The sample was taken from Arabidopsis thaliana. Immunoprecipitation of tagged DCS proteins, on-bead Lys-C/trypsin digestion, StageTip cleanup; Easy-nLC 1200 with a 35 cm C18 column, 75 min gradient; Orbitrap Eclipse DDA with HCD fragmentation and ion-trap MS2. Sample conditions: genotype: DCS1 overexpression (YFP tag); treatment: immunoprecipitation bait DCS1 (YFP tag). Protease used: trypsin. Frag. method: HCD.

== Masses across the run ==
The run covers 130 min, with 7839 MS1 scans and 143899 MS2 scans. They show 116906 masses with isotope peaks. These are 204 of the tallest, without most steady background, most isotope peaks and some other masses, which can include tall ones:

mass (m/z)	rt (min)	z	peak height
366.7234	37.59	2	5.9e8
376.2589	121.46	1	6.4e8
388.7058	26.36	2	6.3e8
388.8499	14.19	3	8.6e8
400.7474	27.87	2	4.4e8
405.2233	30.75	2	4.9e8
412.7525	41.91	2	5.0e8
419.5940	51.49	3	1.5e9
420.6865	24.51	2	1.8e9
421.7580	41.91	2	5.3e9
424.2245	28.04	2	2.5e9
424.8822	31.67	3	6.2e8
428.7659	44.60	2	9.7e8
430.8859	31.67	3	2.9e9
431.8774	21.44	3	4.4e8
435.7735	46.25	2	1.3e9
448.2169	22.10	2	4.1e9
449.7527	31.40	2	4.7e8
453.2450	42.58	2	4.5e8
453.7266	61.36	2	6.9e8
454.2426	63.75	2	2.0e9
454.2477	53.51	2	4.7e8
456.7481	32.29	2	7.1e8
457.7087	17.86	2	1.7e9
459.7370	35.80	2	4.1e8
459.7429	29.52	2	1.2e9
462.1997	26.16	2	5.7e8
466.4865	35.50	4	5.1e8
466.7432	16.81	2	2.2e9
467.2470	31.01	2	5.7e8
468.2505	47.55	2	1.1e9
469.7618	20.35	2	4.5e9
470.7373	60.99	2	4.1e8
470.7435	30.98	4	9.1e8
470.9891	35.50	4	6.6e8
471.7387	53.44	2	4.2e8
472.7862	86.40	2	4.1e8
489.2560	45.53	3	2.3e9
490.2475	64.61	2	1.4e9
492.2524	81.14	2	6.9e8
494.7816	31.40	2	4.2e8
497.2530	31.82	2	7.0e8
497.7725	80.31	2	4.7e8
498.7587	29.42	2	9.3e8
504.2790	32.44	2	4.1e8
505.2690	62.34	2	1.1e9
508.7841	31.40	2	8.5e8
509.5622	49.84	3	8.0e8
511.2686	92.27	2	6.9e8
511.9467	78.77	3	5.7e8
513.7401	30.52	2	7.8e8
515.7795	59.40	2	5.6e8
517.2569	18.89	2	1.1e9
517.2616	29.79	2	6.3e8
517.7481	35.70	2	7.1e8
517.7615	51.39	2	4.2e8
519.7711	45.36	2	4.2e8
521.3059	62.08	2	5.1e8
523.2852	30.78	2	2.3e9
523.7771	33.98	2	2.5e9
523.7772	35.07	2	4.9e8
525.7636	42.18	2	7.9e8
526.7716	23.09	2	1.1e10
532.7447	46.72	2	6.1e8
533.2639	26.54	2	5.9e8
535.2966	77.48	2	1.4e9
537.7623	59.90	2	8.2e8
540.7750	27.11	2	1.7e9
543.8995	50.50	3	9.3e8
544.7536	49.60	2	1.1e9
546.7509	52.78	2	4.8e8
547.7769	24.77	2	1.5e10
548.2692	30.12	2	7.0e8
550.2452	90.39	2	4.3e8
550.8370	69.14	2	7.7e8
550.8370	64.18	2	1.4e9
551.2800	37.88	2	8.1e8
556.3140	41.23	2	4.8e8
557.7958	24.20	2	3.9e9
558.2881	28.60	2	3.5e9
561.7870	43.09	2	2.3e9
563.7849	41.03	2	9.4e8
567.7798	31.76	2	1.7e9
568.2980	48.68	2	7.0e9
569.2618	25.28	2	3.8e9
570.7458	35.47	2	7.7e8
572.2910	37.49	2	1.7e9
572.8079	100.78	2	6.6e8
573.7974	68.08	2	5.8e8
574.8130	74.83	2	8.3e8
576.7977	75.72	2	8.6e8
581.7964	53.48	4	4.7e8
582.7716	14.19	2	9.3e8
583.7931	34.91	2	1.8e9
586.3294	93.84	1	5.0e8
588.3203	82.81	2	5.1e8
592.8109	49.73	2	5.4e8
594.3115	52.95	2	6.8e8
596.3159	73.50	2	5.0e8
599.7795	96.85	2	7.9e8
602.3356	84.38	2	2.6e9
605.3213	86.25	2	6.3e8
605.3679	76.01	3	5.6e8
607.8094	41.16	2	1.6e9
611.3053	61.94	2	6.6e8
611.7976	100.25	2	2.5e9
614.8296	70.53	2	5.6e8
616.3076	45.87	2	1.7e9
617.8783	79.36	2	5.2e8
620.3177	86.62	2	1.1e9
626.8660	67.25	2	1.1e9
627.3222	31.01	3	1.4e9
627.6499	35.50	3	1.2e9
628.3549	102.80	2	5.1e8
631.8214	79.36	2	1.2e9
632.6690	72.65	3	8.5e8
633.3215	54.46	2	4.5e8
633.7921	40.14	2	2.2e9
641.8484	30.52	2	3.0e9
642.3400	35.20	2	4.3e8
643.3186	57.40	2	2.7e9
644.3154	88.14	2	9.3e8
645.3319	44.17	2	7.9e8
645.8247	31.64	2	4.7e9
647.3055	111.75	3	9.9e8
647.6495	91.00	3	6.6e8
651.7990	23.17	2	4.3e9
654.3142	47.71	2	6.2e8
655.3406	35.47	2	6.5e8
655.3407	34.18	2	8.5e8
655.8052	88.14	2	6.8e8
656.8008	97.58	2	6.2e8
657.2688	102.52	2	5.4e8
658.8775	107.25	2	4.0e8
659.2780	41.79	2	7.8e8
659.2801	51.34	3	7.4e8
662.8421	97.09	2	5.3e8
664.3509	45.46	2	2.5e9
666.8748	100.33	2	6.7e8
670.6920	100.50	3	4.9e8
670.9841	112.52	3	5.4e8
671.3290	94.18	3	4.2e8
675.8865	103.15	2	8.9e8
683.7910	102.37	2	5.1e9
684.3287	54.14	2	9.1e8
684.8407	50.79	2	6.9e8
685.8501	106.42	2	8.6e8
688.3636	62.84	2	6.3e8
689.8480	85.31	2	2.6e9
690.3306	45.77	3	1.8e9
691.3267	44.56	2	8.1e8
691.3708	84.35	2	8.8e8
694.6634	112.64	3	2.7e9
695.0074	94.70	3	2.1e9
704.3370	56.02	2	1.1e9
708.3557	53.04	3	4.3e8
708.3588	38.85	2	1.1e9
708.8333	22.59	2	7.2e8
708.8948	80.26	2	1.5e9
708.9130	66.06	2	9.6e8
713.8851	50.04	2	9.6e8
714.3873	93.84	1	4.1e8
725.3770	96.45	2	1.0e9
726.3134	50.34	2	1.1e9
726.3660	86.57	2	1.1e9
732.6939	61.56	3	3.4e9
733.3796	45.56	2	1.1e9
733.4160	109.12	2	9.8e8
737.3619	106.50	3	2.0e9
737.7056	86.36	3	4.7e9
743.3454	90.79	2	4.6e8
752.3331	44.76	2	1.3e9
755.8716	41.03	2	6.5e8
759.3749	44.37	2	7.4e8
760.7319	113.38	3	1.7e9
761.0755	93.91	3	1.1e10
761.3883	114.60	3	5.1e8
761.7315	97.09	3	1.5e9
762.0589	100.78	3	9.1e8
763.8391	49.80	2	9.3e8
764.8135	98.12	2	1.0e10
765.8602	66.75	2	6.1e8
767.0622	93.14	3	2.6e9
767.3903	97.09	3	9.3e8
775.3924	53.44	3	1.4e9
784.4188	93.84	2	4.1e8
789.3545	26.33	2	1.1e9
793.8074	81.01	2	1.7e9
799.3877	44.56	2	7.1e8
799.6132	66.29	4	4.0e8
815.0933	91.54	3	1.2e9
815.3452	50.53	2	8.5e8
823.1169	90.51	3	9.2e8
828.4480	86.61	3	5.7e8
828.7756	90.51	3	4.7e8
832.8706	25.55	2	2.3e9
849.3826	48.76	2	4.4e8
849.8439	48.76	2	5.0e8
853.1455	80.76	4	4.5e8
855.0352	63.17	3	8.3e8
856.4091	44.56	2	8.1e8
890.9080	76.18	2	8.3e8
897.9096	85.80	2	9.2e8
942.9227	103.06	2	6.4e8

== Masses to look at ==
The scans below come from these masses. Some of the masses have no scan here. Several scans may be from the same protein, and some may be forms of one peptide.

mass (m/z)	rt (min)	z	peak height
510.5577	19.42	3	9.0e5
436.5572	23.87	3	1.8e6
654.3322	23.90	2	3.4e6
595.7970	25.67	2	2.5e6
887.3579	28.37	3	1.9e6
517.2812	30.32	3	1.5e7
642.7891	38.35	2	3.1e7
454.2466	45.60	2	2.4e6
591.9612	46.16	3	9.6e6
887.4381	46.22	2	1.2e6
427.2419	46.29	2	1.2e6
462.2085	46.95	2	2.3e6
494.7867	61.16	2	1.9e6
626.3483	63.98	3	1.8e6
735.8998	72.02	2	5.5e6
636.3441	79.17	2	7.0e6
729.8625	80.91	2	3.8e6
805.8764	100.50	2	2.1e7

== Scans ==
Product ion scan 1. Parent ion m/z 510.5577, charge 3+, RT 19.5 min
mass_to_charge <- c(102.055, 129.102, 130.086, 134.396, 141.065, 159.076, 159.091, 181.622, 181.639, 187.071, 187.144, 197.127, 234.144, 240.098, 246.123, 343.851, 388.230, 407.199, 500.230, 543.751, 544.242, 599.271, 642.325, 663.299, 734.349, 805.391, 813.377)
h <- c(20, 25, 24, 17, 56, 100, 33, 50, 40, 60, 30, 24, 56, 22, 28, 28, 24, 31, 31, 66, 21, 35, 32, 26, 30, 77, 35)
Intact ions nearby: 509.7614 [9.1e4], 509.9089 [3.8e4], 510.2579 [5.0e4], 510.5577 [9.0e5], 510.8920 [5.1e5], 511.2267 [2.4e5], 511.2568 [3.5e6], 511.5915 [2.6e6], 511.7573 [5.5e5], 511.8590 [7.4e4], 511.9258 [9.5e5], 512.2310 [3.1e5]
Ions assigned: imm(E) = 102.055; y(1)-H2O = 129.102; y(1)-NH3 = 130.086; a(2) = 159.076; imm(W) = 159.091; b(2) = 187.071; y(2) = 234.144; y(8) 2+ = 407.199; y(9) 2+ = 500.230; y(10) 2+ = 543.751; y(11)-NH3 2+ = 599.271; y(6) = 642.325; y(12)-H2O 2+ = 663.299; y(8) = 813.377
Matches:
* GEEQSWGNHAAESK | high

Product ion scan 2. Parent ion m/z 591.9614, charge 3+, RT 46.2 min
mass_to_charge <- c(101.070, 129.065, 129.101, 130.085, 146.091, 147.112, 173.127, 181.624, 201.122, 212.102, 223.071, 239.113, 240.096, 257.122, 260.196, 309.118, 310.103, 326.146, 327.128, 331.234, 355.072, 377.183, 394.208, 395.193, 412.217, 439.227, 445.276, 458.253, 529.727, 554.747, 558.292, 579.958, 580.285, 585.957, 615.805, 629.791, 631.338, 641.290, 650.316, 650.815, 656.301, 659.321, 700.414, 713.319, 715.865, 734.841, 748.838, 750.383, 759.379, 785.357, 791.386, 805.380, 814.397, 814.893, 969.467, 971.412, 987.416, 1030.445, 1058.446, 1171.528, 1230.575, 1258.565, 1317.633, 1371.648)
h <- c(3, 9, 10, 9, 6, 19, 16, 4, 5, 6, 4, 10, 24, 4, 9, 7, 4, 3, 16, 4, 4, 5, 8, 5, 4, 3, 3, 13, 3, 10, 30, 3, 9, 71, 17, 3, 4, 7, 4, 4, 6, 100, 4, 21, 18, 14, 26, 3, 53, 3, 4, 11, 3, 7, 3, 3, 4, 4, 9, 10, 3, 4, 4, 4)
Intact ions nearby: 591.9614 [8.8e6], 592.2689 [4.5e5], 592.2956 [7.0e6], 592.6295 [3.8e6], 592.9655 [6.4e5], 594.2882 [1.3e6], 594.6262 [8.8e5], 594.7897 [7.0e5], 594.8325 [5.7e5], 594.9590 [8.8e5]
Ions assigned: a(1) = 101.070; y(1)-H2O = 129.101; y(1)-NH3 = 130.085; y(1) = 147.112; int SI-CO = 173.127; int SI = 201.122; b(2)-H2O = 239.113; b(2)-NH3 = 240.096; b(2) = 257.122; y(2) = 260.196; b(3)-H2O = 326.146; b(3)-NH3 = 327.128; y(3) = 331.234; b(4)-H2O = 439.227; y(4) = 445.276; y(8) 2+ = 458.253; y(10) 2+ = 558.292; p-H2O 3+ = 585.957; y(11) 2+ = 615.805; y(6) = 631.338; b(6)-H2O = 641.290; y(12)-H2O 2+ = 650.316; y(12)-NH3 2+ = 650.815; b(12)-H2O 2+ = 656.301; y(12) 2+ = 659.321; y(13) 2+ = 715.865; b(14)-H2O 2+ = 748.838; y(14)-H2O 2+ = 750.383; y(14) 2+ = 759.379; b(15)-H2O 2+ = 805.380; y(15)-NH3 2+ = 814.893; y(12) = 1317.633
Matches:
* QQSISDAEQRGENALK | very high

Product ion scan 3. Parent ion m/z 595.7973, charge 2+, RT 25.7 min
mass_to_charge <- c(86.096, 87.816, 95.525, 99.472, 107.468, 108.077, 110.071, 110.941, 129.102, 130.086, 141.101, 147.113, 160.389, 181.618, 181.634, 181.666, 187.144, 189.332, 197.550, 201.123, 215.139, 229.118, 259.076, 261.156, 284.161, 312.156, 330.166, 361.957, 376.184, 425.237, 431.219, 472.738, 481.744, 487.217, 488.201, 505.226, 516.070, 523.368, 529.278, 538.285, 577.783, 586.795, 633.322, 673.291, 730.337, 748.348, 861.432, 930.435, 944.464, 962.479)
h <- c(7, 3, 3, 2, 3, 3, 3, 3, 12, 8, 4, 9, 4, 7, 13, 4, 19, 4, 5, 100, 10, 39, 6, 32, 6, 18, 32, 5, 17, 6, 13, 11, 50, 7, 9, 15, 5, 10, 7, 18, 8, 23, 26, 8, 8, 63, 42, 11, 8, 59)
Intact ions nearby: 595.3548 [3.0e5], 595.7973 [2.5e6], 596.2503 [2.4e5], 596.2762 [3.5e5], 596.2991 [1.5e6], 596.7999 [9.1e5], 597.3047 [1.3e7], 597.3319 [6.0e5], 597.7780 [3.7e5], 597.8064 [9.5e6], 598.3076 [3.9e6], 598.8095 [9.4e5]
Ions assigned: imm(L/I) = 86.096; y(1)-H2O = 129.102; y(1)-NH3 = 130.086; y(1) = 147.113; int LT-CO = 187.144; a(2) = 201.123; int LT = 215.139; b(2) = 229.118; y(3) = 261.156; b(3)-H2O = 312.156; b(3) = 330.166; y(4) = 376.184; b(4)-H2O = 425.237; y(8) 2+ = 431.219; y(9)-H2O 2+ = 472.738; y(9) 2+ = 481.744; y(5)-H2O = 487.217; y(5)-NH3 = 488.201; y(5) = 505.226; y(10)-H2O 2+ = 529.278; y(10) 2+ = 538.285; p-H2O 2+ = 586.795; y(6) = 633.322; y(7)-H2O = 730.337; y(7) = 748.348; y(8) = 861.432; b(8) = 930.435; y(9)-H2O = 944.464; y(9) = 962.479
Matches:
* DLTLDKEDGGK | very high

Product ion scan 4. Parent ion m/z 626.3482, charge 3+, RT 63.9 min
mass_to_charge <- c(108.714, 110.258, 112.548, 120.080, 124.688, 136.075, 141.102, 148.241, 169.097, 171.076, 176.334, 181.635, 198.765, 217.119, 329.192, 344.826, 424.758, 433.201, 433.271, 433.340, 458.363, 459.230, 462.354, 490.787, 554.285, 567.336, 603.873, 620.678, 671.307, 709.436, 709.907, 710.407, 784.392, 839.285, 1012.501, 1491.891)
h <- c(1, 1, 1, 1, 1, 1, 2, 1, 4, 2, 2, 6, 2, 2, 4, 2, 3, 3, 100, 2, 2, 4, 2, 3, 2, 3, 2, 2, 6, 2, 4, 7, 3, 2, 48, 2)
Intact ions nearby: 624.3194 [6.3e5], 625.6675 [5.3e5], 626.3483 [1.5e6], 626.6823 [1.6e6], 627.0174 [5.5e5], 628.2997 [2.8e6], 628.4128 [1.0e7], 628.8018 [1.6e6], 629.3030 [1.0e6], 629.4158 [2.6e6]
Ions assigned: int PA-CO = 141.102; int PA = 169.097; b(2)-H2O = 171.076; y(3) = 329.192; y(8)-NH3 2+ = 424.758; y(8) 2+ = 433.271; b(4) = 459.230; y(9) 2+ = 490.787; y(5)-NH3 = 567.336; y(11) 2+ = 603.873; p-NH3 3+ = 620.678; b(6) = 671.307; y(13) 2+ = 709.907; y(13) 2+ iso1 = 710.407; b(7) = 784.392; b(9) = 1012.501
Matches:
* STNRPDILDPALVRPGR | high

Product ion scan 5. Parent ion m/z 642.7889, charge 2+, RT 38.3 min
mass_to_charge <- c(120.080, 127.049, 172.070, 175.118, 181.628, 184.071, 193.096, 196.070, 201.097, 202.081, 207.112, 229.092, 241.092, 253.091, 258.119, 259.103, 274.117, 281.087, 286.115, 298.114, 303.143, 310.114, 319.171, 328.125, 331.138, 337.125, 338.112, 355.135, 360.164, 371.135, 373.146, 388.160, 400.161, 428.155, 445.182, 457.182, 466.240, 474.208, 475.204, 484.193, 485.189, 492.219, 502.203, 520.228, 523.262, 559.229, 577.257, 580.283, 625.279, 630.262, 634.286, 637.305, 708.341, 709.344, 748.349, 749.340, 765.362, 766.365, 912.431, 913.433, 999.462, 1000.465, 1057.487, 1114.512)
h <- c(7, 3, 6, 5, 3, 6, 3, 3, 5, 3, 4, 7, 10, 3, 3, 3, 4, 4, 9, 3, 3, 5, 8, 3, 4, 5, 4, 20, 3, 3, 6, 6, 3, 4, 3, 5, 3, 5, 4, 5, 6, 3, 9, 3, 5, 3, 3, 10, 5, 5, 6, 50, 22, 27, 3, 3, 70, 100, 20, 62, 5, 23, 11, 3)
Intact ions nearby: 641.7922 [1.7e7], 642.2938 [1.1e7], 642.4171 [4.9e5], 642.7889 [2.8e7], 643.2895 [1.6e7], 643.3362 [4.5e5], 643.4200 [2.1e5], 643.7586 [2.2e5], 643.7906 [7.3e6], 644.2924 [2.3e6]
Ions assigned: imm(F) = 120.080; b(3) = 172.070; y(1) = 175.118; int GGS-H2O = 184.071; a(4) = 201.097; int GGS = 202.081; b(4) = 229.092; a(5) = 258.119; int GGGS = 259.103; b(5) = 286.115; y(3) = 319.171; b(6)-H2O = 355.135; b(6) = 373.146; y(4) = 466.240; b(7)-H2O = 502.203; y(12)-NH3 2+ = 520.228; y(5) = 523.262; b(8)-H2O = 559.229; y(14)-NH3 2+ = 577.257; y(6) = 580.283; b(9)-H2O = 630.262; y(7) = 637.305; y(8) = 708.341; y(9) = 765.362; y(10) = 912.431; y(11) = 999.462
Matches:
* GGGGGSFGAGGGFGSR | very high

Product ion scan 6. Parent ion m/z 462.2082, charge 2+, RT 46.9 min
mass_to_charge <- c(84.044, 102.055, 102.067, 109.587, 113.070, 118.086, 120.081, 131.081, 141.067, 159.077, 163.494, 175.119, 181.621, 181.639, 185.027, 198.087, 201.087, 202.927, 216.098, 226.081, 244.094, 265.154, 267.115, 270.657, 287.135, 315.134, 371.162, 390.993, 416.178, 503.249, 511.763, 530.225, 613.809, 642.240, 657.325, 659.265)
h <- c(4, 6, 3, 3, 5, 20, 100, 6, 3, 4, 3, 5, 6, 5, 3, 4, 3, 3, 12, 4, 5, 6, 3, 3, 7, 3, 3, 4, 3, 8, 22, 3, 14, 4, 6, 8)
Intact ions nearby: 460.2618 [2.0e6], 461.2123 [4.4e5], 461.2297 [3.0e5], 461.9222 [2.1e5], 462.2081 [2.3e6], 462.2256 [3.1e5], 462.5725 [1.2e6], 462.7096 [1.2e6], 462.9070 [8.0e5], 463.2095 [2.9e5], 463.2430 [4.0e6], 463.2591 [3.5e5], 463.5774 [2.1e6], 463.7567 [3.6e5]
Ions assigned: imm(E-H2O) = 84.044; imm(E) = 102.055; y(1) = 118.086; imm(F) = 120.081; b(2)-H2O = 198.087; int AE = 201.087; b(2) = 216.098; int EN-H2O = 226.081; int EN = 244.094; y(2) = 265.154; b(3) = 287.135; b(4) = 416.178; b(5) = 530.225; b(6)-NH3 = 642.240; b(6) = 659.265
Matches:
* TNAENEFV | very high

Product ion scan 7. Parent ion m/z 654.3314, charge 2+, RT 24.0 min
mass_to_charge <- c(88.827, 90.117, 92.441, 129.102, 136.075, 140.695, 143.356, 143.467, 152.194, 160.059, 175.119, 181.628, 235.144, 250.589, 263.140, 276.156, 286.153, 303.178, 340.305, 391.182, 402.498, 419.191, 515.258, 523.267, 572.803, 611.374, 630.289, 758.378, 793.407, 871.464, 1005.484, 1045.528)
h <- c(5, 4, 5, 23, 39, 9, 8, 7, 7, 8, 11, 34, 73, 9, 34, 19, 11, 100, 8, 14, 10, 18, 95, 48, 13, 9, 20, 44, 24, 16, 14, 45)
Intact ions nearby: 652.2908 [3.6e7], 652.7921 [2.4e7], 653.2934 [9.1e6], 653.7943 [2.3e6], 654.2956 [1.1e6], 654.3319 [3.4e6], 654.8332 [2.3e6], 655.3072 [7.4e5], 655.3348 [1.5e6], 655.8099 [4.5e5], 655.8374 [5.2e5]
Ions assigned: imm(Y) = 136.075; y(1) = 175.119; a(2) = 235.144; b(2) = 263.140; y(2)-NH3 = 286.153; y(2) = 303.178; b(4)-H2O = 419.191; y(4) = 515.258; y(9) 2+ = 523.267; y(10) 2+ = 572.803; y(5) = 630.289; y(6) = 758.378; b(7) = 793.407; y(7) = 871.464; b(9) = 1005.484; y(9) = 1045.528
Matches:
* YVSSIKDPDQR | very high

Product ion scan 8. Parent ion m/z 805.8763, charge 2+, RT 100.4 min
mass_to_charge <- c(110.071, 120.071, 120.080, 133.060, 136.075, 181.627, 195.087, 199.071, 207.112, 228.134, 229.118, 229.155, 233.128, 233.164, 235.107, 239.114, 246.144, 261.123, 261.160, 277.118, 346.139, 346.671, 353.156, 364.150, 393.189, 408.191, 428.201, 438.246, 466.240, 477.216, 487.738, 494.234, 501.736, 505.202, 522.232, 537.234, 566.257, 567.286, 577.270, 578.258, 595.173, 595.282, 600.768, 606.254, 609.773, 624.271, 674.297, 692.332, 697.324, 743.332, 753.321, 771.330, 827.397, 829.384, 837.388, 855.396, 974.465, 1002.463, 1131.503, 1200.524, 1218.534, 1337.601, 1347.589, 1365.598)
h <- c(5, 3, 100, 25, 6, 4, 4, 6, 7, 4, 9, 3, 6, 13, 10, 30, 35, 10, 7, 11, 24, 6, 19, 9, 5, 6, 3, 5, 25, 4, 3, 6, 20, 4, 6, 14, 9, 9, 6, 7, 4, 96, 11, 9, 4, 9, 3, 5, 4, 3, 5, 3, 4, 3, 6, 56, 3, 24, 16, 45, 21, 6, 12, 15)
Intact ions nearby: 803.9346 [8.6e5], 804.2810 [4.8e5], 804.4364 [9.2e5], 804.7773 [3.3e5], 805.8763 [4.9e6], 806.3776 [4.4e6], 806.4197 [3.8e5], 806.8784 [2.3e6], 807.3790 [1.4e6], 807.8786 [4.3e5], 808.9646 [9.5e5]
Ions assigned: imm(H) = 110.071; imm(F) = 120.080; y(1) = 133.060; imm(Y) = 136.075; int SF-CO = 207.112; y(2)-H2O = 228.134; y(2)-NH3 = 229.118; int PY-CO = 233.128; int FI-CO = 233.164; int SF = 235.107; b(2) = 239.114; y(2) = 246.144; int PY = 261.123; int FI = 261.160; int FE = 277.118; int FES-H2O = 346.139; b(6) 2+ = 346.671; b(3) = 353.156; int FES = 364.150; int PYF = 408.191; b(7) 2+ = 428.201; a(4) = 438.246; b(4) = 466.240; int HNLE = 494.234; b(8) 2+ = 501.736; int EPYF = 537.234; b(9) 2+ = 566.257; a(5) = 567.286; b(5)-H2O = 577.270; b(5)-NH3 = 578.258; b(5) = 595.282; b(10)-H2O 2+ = 600.768; b(10) 2+ = 609.773; b(11)-H2O 2+ = 674.297; b(6) = 692.332; int PYFESF = 771.330; a(7) = 827.397; b(7)-H2O = 837.388; b(7) = 855.396; a(8) = 974.465; b(8) = 1002.463; b(9) = 1131.503; b(10)-H2O = 1200.524; b(10) = 1218.534; b(11)-H2O = 1347.589; b(11) = 1365.598
Matches:
* THNLEPYFESFIN | very high

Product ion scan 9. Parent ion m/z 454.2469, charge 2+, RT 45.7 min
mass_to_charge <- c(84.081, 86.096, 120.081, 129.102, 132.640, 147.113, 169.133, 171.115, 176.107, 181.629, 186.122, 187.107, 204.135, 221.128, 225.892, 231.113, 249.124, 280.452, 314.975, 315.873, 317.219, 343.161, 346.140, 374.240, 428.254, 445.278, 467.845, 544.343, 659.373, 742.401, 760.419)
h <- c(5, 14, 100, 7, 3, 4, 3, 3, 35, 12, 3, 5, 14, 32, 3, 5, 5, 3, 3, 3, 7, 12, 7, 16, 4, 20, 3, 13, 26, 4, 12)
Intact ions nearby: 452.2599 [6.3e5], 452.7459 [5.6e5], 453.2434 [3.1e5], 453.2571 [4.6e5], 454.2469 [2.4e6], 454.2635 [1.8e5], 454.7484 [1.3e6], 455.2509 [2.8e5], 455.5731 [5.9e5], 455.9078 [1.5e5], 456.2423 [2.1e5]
Ions assigned: imm(K-NH3) = 84.081; imm(L/I) = 86.096; imm(F) = 120.081; y(1)-H2O = 129.102; y(1) = 147.113; int VA = 171.115; y(2)-H2O = 186.122; y(2)-NH3 = 187.107; y(2) = 204.135; a(2) = 221.128; b(2)-H2O = 231.113; b(2) = 249.124; y(3) = 317.219; int DVAG = 343.161; b(3)-H2O = 346.140; y(4) = 374.240; y(5)-NH3 = 428.254; y(5) = 445.278; y(6) = 544.343; y(7) = 659.373; y(8) = 760.419
Matches:
* FTDVAGLGK | very high

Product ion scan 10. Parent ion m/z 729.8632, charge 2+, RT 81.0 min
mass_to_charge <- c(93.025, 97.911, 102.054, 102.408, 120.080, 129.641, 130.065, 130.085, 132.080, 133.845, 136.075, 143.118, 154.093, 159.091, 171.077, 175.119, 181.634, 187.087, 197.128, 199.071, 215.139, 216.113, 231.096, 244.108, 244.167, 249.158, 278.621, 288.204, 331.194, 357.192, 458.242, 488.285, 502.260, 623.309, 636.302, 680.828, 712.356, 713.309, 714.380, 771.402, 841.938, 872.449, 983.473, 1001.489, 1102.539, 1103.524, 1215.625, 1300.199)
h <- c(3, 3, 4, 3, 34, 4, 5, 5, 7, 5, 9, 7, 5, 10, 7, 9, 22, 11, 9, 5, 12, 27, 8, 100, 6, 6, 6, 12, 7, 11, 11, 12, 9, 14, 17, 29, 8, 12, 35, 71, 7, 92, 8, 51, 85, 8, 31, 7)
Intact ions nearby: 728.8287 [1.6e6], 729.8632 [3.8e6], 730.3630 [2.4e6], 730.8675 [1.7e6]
Ions assigned: imm(E) = 102.054; imm(W) = 159.091; y(1) = 175.119; int LT-H2O = 197.128; int LT = 215.139; a(2) = 216.113; int TE = 231.096; b(2) = 244.108; y(2) = 288.204; b(3) = 357.192; b(4) = 458.242; y(4) = 488.285; y(6) = 714.380; y(7) = 771.402; y(8) = 872.449; y(9)-H2O = 983.473; y(9) = 1001.489; y(10) = 1102.539; y(11) = 1215.625
Matches:
* GWLTETGPEAELR | very high

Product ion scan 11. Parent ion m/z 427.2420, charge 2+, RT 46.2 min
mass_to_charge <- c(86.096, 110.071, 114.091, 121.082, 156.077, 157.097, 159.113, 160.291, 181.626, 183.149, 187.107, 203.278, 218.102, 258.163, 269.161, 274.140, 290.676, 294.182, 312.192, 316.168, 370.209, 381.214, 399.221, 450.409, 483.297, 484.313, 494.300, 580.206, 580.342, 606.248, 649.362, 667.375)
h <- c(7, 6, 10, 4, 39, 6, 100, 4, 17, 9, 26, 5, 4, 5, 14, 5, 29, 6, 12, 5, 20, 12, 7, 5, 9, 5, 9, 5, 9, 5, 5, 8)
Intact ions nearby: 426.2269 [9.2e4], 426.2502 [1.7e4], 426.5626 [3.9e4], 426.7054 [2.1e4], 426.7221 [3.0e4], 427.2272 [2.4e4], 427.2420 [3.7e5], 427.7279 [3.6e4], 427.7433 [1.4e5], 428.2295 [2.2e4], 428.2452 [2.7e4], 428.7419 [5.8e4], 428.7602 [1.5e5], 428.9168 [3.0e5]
Ions assigned: imm(L/I) = 86.096; imm(H) = 110.071; y(1) = 156.077; a(2) = 159.113; b(2) = 187.107; y(2) = 269.161; b(3) = 274.140; y(5) 2+ = 290.676; int PIT-H2O = 294.182; int PIT = 312.192; y(3) = 370.209; int SPIT = 399.221; y(4) = 483.297; y(5) = 580.342; y(6)-H2O = 649.362; y(6) = 667.375
Matches:
* SVSPITLH | very high

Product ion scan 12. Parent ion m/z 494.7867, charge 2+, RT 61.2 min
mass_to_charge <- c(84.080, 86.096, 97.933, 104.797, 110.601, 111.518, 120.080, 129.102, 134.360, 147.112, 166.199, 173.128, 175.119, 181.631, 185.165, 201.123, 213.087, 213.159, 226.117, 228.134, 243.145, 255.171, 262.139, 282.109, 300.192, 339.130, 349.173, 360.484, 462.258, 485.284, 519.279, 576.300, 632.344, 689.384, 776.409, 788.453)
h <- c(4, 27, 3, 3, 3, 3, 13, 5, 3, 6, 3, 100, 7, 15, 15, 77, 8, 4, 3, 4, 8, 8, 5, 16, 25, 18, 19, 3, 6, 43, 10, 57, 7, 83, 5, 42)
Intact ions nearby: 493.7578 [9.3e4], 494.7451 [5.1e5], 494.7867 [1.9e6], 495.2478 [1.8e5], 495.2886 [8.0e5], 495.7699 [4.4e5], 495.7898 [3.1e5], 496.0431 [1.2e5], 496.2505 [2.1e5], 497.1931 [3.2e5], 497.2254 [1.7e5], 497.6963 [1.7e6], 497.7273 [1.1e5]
Ions assigned: imm(K-NH3) = 84.080; imm(L/I) = 86.096; y(1)-H2O = 129.102; y(1) = 147.112; a(2) = 173.128; int LV-CO = 185.165; b(2) = 201.123; int LV = 213.159; int LGG = 228.134; y(2) = 262.139; b(3) = 300.192; y(3) = 349.173; y(4) = 462.258; y(5) = 519.279; y(6) = 576.300; y(7) = 689.384; y(8) = 788.453
Matches:
* SLVLGGLSDK | very high

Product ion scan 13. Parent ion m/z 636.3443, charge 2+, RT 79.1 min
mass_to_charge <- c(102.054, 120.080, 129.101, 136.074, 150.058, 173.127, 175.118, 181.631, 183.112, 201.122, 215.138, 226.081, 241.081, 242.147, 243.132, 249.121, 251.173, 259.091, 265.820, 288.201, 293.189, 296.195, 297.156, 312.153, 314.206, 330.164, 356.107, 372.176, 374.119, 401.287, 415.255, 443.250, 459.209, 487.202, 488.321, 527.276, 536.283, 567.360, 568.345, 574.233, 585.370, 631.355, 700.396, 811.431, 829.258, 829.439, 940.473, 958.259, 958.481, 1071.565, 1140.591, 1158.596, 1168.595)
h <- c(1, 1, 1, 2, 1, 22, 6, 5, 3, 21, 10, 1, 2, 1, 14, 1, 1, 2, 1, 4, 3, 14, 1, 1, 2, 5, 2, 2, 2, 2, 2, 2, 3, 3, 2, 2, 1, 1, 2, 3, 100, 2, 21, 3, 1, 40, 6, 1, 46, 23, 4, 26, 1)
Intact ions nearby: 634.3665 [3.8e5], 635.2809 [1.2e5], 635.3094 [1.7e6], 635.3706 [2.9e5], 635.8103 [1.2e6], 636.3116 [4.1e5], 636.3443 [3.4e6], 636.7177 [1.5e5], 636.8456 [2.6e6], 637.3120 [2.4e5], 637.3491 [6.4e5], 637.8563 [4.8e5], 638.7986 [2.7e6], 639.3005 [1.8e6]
Ions assigned: imm(E) = 102.054; a(2) = 173.127; y(1) = 175.118; b(2)-H2O = 183.112; b(2) = 201.122; int LE-CO = 215.138; int EE-H2O = 241.081; int LE = 243.132; int EE = 259.091; y(2) = 288.201; y(5) 2+ = 293.189; b(3)-H2O = 296.195; int SLE-H2O = 312.153; b(3) = 314.206; int SLE = 330.164; int EED-H2O = 356.107; int LEE = 372.176; int EED = 374.119; y(3) = 401.287; a(4) = 415.255; b(4) = 443.250; int SLEE = 459.209; int LEED = 487.202; y(4) = 488.321; y(9)-H2O 2+ = 527.276; y(9) 2+ = 536.283; y(5)-H2O = 567.360; y(5)-NH3 = 568.345; y(5) = 585.370; y(6) = 700.396; y(7)-H2O = 811.431; y(7) = 829.439; y(8)-H2O = 940.473; y(8) = 958.481; y(9) = 1071.565; y(10)-H2O = 1140.591; y(10) = 1158.596
Matches:
* ISLEEDPSLLR | very high

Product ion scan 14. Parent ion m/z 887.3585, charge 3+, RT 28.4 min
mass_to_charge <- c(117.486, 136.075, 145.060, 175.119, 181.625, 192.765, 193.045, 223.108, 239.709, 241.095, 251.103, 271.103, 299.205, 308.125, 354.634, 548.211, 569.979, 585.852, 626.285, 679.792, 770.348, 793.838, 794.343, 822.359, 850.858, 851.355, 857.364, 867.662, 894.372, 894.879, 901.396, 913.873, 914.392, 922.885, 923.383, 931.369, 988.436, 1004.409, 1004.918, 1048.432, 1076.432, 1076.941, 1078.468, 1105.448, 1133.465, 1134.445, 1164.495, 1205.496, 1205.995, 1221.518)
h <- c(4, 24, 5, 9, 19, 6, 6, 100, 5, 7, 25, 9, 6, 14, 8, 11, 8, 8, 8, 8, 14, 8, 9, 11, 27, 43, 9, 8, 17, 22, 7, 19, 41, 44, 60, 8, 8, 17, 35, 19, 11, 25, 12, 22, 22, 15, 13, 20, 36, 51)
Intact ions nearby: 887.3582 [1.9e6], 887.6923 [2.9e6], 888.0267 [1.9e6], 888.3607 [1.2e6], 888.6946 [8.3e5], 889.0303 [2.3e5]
Ions assigned: imm(Y) = 136.075; int GS = 145.060; y(1) = 175.119; a(2) = 223.108; b(2) = 251.103; b(3) = 308.125; b(7)-H2O = 548.211; y(6) = 626.285; y(14) 2+ = 679.792; y(8) = 770.348; y(18) 2+ = 793.838; y(18) 2+ iso1 = 794.343; y(19) 2+ = 822.359; y(20) 2+ = 850.858; y(20) 2+ iso1 = 851.355; y(9) = 857.364; y(21) 2+ = 894.372; y(21) 2+ iso1 = 894.879; y(22)-H2O 2+ = 913.873; y(10) = 914.392; y(22) 2+ = 922.885; y(22) 2+ iso1 = 923.383; y(23) 2+ = 1004.409; y(23) 2+ iso1 = 1004.918; y(25) 2+ = 1076.432; y(25) 2+ iso1 = 1076.941; y(27) 2+ = 1133.465; y(12) = 1164.495; y(29) 2+ = 1205.496; y(29) 2+ iso1 = 1205.995; y(13) = 1221.518
Matches:
* SYGSGGGSYGSGGGGGGHGSYGSGSSSGGYR | very high

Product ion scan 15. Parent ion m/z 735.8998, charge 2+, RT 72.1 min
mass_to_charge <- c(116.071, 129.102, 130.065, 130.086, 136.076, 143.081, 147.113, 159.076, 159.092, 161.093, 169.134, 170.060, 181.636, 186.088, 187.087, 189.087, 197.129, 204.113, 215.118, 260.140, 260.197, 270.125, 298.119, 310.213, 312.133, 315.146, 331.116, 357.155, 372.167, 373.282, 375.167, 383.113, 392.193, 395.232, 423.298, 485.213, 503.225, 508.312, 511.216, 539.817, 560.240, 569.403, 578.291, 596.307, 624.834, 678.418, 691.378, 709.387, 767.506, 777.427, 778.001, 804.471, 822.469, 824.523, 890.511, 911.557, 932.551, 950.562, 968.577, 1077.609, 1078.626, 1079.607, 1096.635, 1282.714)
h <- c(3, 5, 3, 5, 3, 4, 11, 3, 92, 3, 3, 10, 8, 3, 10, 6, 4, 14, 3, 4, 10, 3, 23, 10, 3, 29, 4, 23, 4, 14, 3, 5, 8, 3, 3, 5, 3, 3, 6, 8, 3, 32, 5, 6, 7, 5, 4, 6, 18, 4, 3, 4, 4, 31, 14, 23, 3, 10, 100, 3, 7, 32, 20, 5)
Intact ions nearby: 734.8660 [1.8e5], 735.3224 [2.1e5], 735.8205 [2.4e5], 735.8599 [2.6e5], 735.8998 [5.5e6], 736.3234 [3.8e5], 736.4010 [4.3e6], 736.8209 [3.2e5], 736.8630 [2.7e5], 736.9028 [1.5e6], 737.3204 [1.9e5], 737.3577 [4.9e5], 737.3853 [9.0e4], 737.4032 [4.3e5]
Ions assigned: y(1)-H2O = 129.102; y(1)-NH3 = 130.086; y(1) = 147.113; imm(W) = 159.092; a(2) = 161.093; int PV-CO = 169.134; int QG = 186.088; b(2) = 189.087; int PV = 197.129; y(2) = 260.197; int PVL = 310.213; int WQ = 315.146; b(3)-H2O = 357.155; int WQG = 372.167; y(3) = 373.282; b(3) = 375.167; int PTPV = 395.232; int PVLI = 423.298; b(4)-H2O = 485.213; b(4) = 503.225; int PTPVL = 508.312; y(11)-H2O 2+ = 539.817; y(5) = 569.403; y(7) = 767.506; y(8) = 824.523; y(9) = 911.557; y(10)-H2O = 950.562; y(10) = 968.577; y(11)-H2O = 1078.626; y(11)-NH3 = 1079.607; y(11) = 1096.635; y(12) = 1282.714
Matches:
* STWQGSGPTPVLIK | very high

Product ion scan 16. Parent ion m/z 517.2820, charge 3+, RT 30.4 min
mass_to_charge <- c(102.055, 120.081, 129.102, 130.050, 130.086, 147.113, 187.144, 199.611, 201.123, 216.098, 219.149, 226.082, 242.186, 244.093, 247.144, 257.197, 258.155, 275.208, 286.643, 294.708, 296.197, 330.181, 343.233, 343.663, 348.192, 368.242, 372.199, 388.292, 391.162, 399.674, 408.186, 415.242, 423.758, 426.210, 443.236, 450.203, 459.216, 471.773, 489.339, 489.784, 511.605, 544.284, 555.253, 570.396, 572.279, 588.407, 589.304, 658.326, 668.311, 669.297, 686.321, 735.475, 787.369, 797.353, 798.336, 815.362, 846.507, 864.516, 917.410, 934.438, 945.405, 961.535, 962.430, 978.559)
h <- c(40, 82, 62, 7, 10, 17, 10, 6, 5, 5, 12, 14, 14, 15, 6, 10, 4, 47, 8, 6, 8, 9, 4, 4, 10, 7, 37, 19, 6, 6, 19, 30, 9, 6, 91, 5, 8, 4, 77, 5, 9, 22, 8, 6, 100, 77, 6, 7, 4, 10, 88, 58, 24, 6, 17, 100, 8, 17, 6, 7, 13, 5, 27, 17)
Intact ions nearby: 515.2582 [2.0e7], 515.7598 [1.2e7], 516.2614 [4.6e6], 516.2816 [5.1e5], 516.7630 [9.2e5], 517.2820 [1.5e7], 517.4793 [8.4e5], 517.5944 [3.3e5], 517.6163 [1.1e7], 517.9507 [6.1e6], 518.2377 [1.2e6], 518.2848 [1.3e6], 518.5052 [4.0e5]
Ions assigned: imm(E) = 102.055; imm(F) = 120.081; y(1)-H2O = 129.102; y(1)-NH3 = 130.086; y(1) = 147.113; int VT = 201.123; int TN = 216.098; int FV-CO = 219.149; int EN-H2O = 226.082; int IK = 242.186; int EN = 244.093; int FV = 247.144; y(2)-H2O = 257.197; b(2) = 258.155; y(2) = 275.208; b(5) 2+ = 286.643; y(5) 2+ = 294.708; int FVT-H2O = 330.181; int TIK = 343.233; b(6) 2+ = 343.663; int FVT = 348.192; y(6) 2+ = 368.242; b(3) = 372.199; y(3) = 388.292; int NEF = 391.162; b(7)-NH3 2+ = 399.674; b(7) 2+ = 408.186; a(4) = 415.242; y(7)-H2O 2+ = 423.758; b(4)-NH3 = 426.210; b(4) = 443.236; y(4) = 489.339; y(8) 2+ = 489.784; p-NH3 3+ = 511.605; a(5) = 544.284; b(5)-NH3 = 555.253; y(5)-H2O = 570.396; b(5) = 572.279; y(5) = 588.407; a(6) = 658.326; b(6)-H2O = 668.311; b(6)-NH3 = 669.297; b(6) = 686.321; y(6) = 735.475; a(7) = 787.369; b(7)-H2O = 797.353; b(7)-NH3 = 798.336; b(7) = 815.362; y(7)-H2O = 846.507; y(7) = 864.516; a(8) = 934.438; b(8)-NH3 = 945.405; y(8)-NH3 = 961.535; b(8) = 962.430; y(8) = 978.559
Matches:
* RTNAENEFVTIKK | very high

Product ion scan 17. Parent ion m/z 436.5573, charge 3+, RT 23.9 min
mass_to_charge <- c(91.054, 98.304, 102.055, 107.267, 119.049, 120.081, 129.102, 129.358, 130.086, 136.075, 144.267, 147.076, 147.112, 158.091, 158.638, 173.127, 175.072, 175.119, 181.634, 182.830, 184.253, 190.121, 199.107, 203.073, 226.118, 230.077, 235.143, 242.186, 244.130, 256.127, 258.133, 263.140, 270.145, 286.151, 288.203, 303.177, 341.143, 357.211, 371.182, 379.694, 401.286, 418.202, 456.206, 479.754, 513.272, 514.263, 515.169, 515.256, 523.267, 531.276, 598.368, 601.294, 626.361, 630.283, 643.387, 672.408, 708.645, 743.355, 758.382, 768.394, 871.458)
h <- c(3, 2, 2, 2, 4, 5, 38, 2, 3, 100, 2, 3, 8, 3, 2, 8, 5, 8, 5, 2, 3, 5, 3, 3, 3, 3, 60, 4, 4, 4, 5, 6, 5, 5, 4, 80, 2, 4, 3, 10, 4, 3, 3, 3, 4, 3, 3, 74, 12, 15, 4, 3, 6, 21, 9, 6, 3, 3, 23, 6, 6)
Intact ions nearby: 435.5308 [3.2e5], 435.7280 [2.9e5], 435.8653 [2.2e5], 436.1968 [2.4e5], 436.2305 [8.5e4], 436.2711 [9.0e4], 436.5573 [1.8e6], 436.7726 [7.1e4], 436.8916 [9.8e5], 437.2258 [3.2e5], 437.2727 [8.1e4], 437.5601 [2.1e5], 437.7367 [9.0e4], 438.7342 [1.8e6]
The same neutral mass as scan 7, at another charge and at about the same time. The peaks in common include that scan's b(2), y(1), y(2), y(4), y(5), y(6), y(7) and y(9) 2+.
Ions assigned: imm(Y) = 136.075; int SS-CO = 147.076; y(1)-NH3 = 158.091; int SS = 175.072; y(1) = 175.119; a(2) = 235.143; int IK = 242.186; int KD = 244.130; y(4) 2+ = 258.133; b(2) = 263.140; y(2)-NH3 = 286.151; y(2) = 303.177; int PDQ = 341.143; int IKD = 357.211; y(6)-NH3 2+ = 371.182; y(6) 2+ = 379.694; y(3) = 418.202; int KDPD = 456.206; y(8) 2+ = 479.754; y(9)-H2O 2+ = 514.263; y(4) = 515.256; y(9) 2+ = 523.267; y(5) = 630.283; y(6) = 758.382; y(7) = 871.458
Matches:
* YVSSIKDPDQR | very high

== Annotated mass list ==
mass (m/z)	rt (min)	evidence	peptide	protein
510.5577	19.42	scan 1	GEEQSWGNHAAESK	EIF(ISO)4G2
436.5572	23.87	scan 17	YVSSIKDPDQR	ACX3 (or a close relative)
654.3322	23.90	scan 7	YVSSIKDPDQR	ACX3 (or a close relative)
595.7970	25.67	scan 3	DLTLDKEDGGK	PAT2
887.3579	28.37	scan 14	SYGSGGGSYGSGGGGGGHGSYGSGSSSGGYR	KRT1 of Homo sapiens (or a close relative), a contaminant
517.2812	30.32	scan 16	RTNAENEFVTIKK	KRT1 of Homo sapiens (or a close relative), a contaminant
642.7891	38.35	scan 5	GGGGGSFGAGGGFGSR	KRT1 of Homo sapiens (or a close relative), a contaminant
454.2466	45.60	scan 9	FTDVAGLGK	FTSHI2
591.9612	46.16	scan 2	QQSISDAEQRGENALK	KRT1 of Homo sapiens (or a close relative), a contaminant
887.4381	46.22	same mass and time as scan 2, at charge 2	QQSISDAEQRGENALK	KRT1 of Homo sapiens (or a close relative), a contaminant
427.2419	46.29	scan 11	SVSPITLH	PAT2
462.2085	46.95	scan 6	TNAENEFV	KRT1 of Homo sapiens (or a close relative), a contaminant
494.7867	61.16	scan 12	SLVLGGLSDK	FTSHI2
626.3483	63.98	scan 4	STNRPDILDPALVRPGR	FTSHI2
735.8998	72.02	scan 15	STWQGSGPTPVLIK	EIF(ISO)4G2
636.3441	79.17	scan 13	ISLEEDPSLLR	ACX3 (or a close relative)
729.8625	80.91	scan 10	GWLTETGPEAELR	ACX3
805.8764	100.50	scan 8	THNLEPYFESFIN	KRT1 of Homo sapiens (or a close relative), a contaminant

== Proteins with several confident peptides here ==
- Scans 1 and 15: 2 peptides of Eukaryotic translation initiation factor isoform 4G-2 (EIF(ISO)4G2, O82233). These scans cover residues 90-103 and 143-156 of its 747 residues.
- Scans 2, 5, 6, 8, 14 and 16: 6 peptides of Keratin, type II cytoskeletal 1 (KRT1, P04264, Homo sapiens), a common contaminant. These scans cover residues 50-65, 224-236, 277-289, 423-438 and 558-588 of its 644 residues.
- Scans 3 and 11: 2 peptides of AP-3 complex subunit beta (PAT2, F4IWW1). These scans cover residues 275-285 and 673-680 of its 1115 residues.
- Scans 4, 9 and 12: 3 peptides of Probable inactive ATP-dependent zinc metalloprotease FTSHI 2, chloroplastic (FTSHI2, A8MPR5). These scans cover residues 409-417, 554-570 and 763-772 of its 876 residues.
- Scans 7, 10, 13 and 17: 3 peptides of Acyl-coenzyme A oxidase 3, peroxisomal (ACX3, P0CZ23). These scans cover residues 119-131, 314-324 and 608-618 of its 675 residues. 2 of the peptides could also come from a close relative.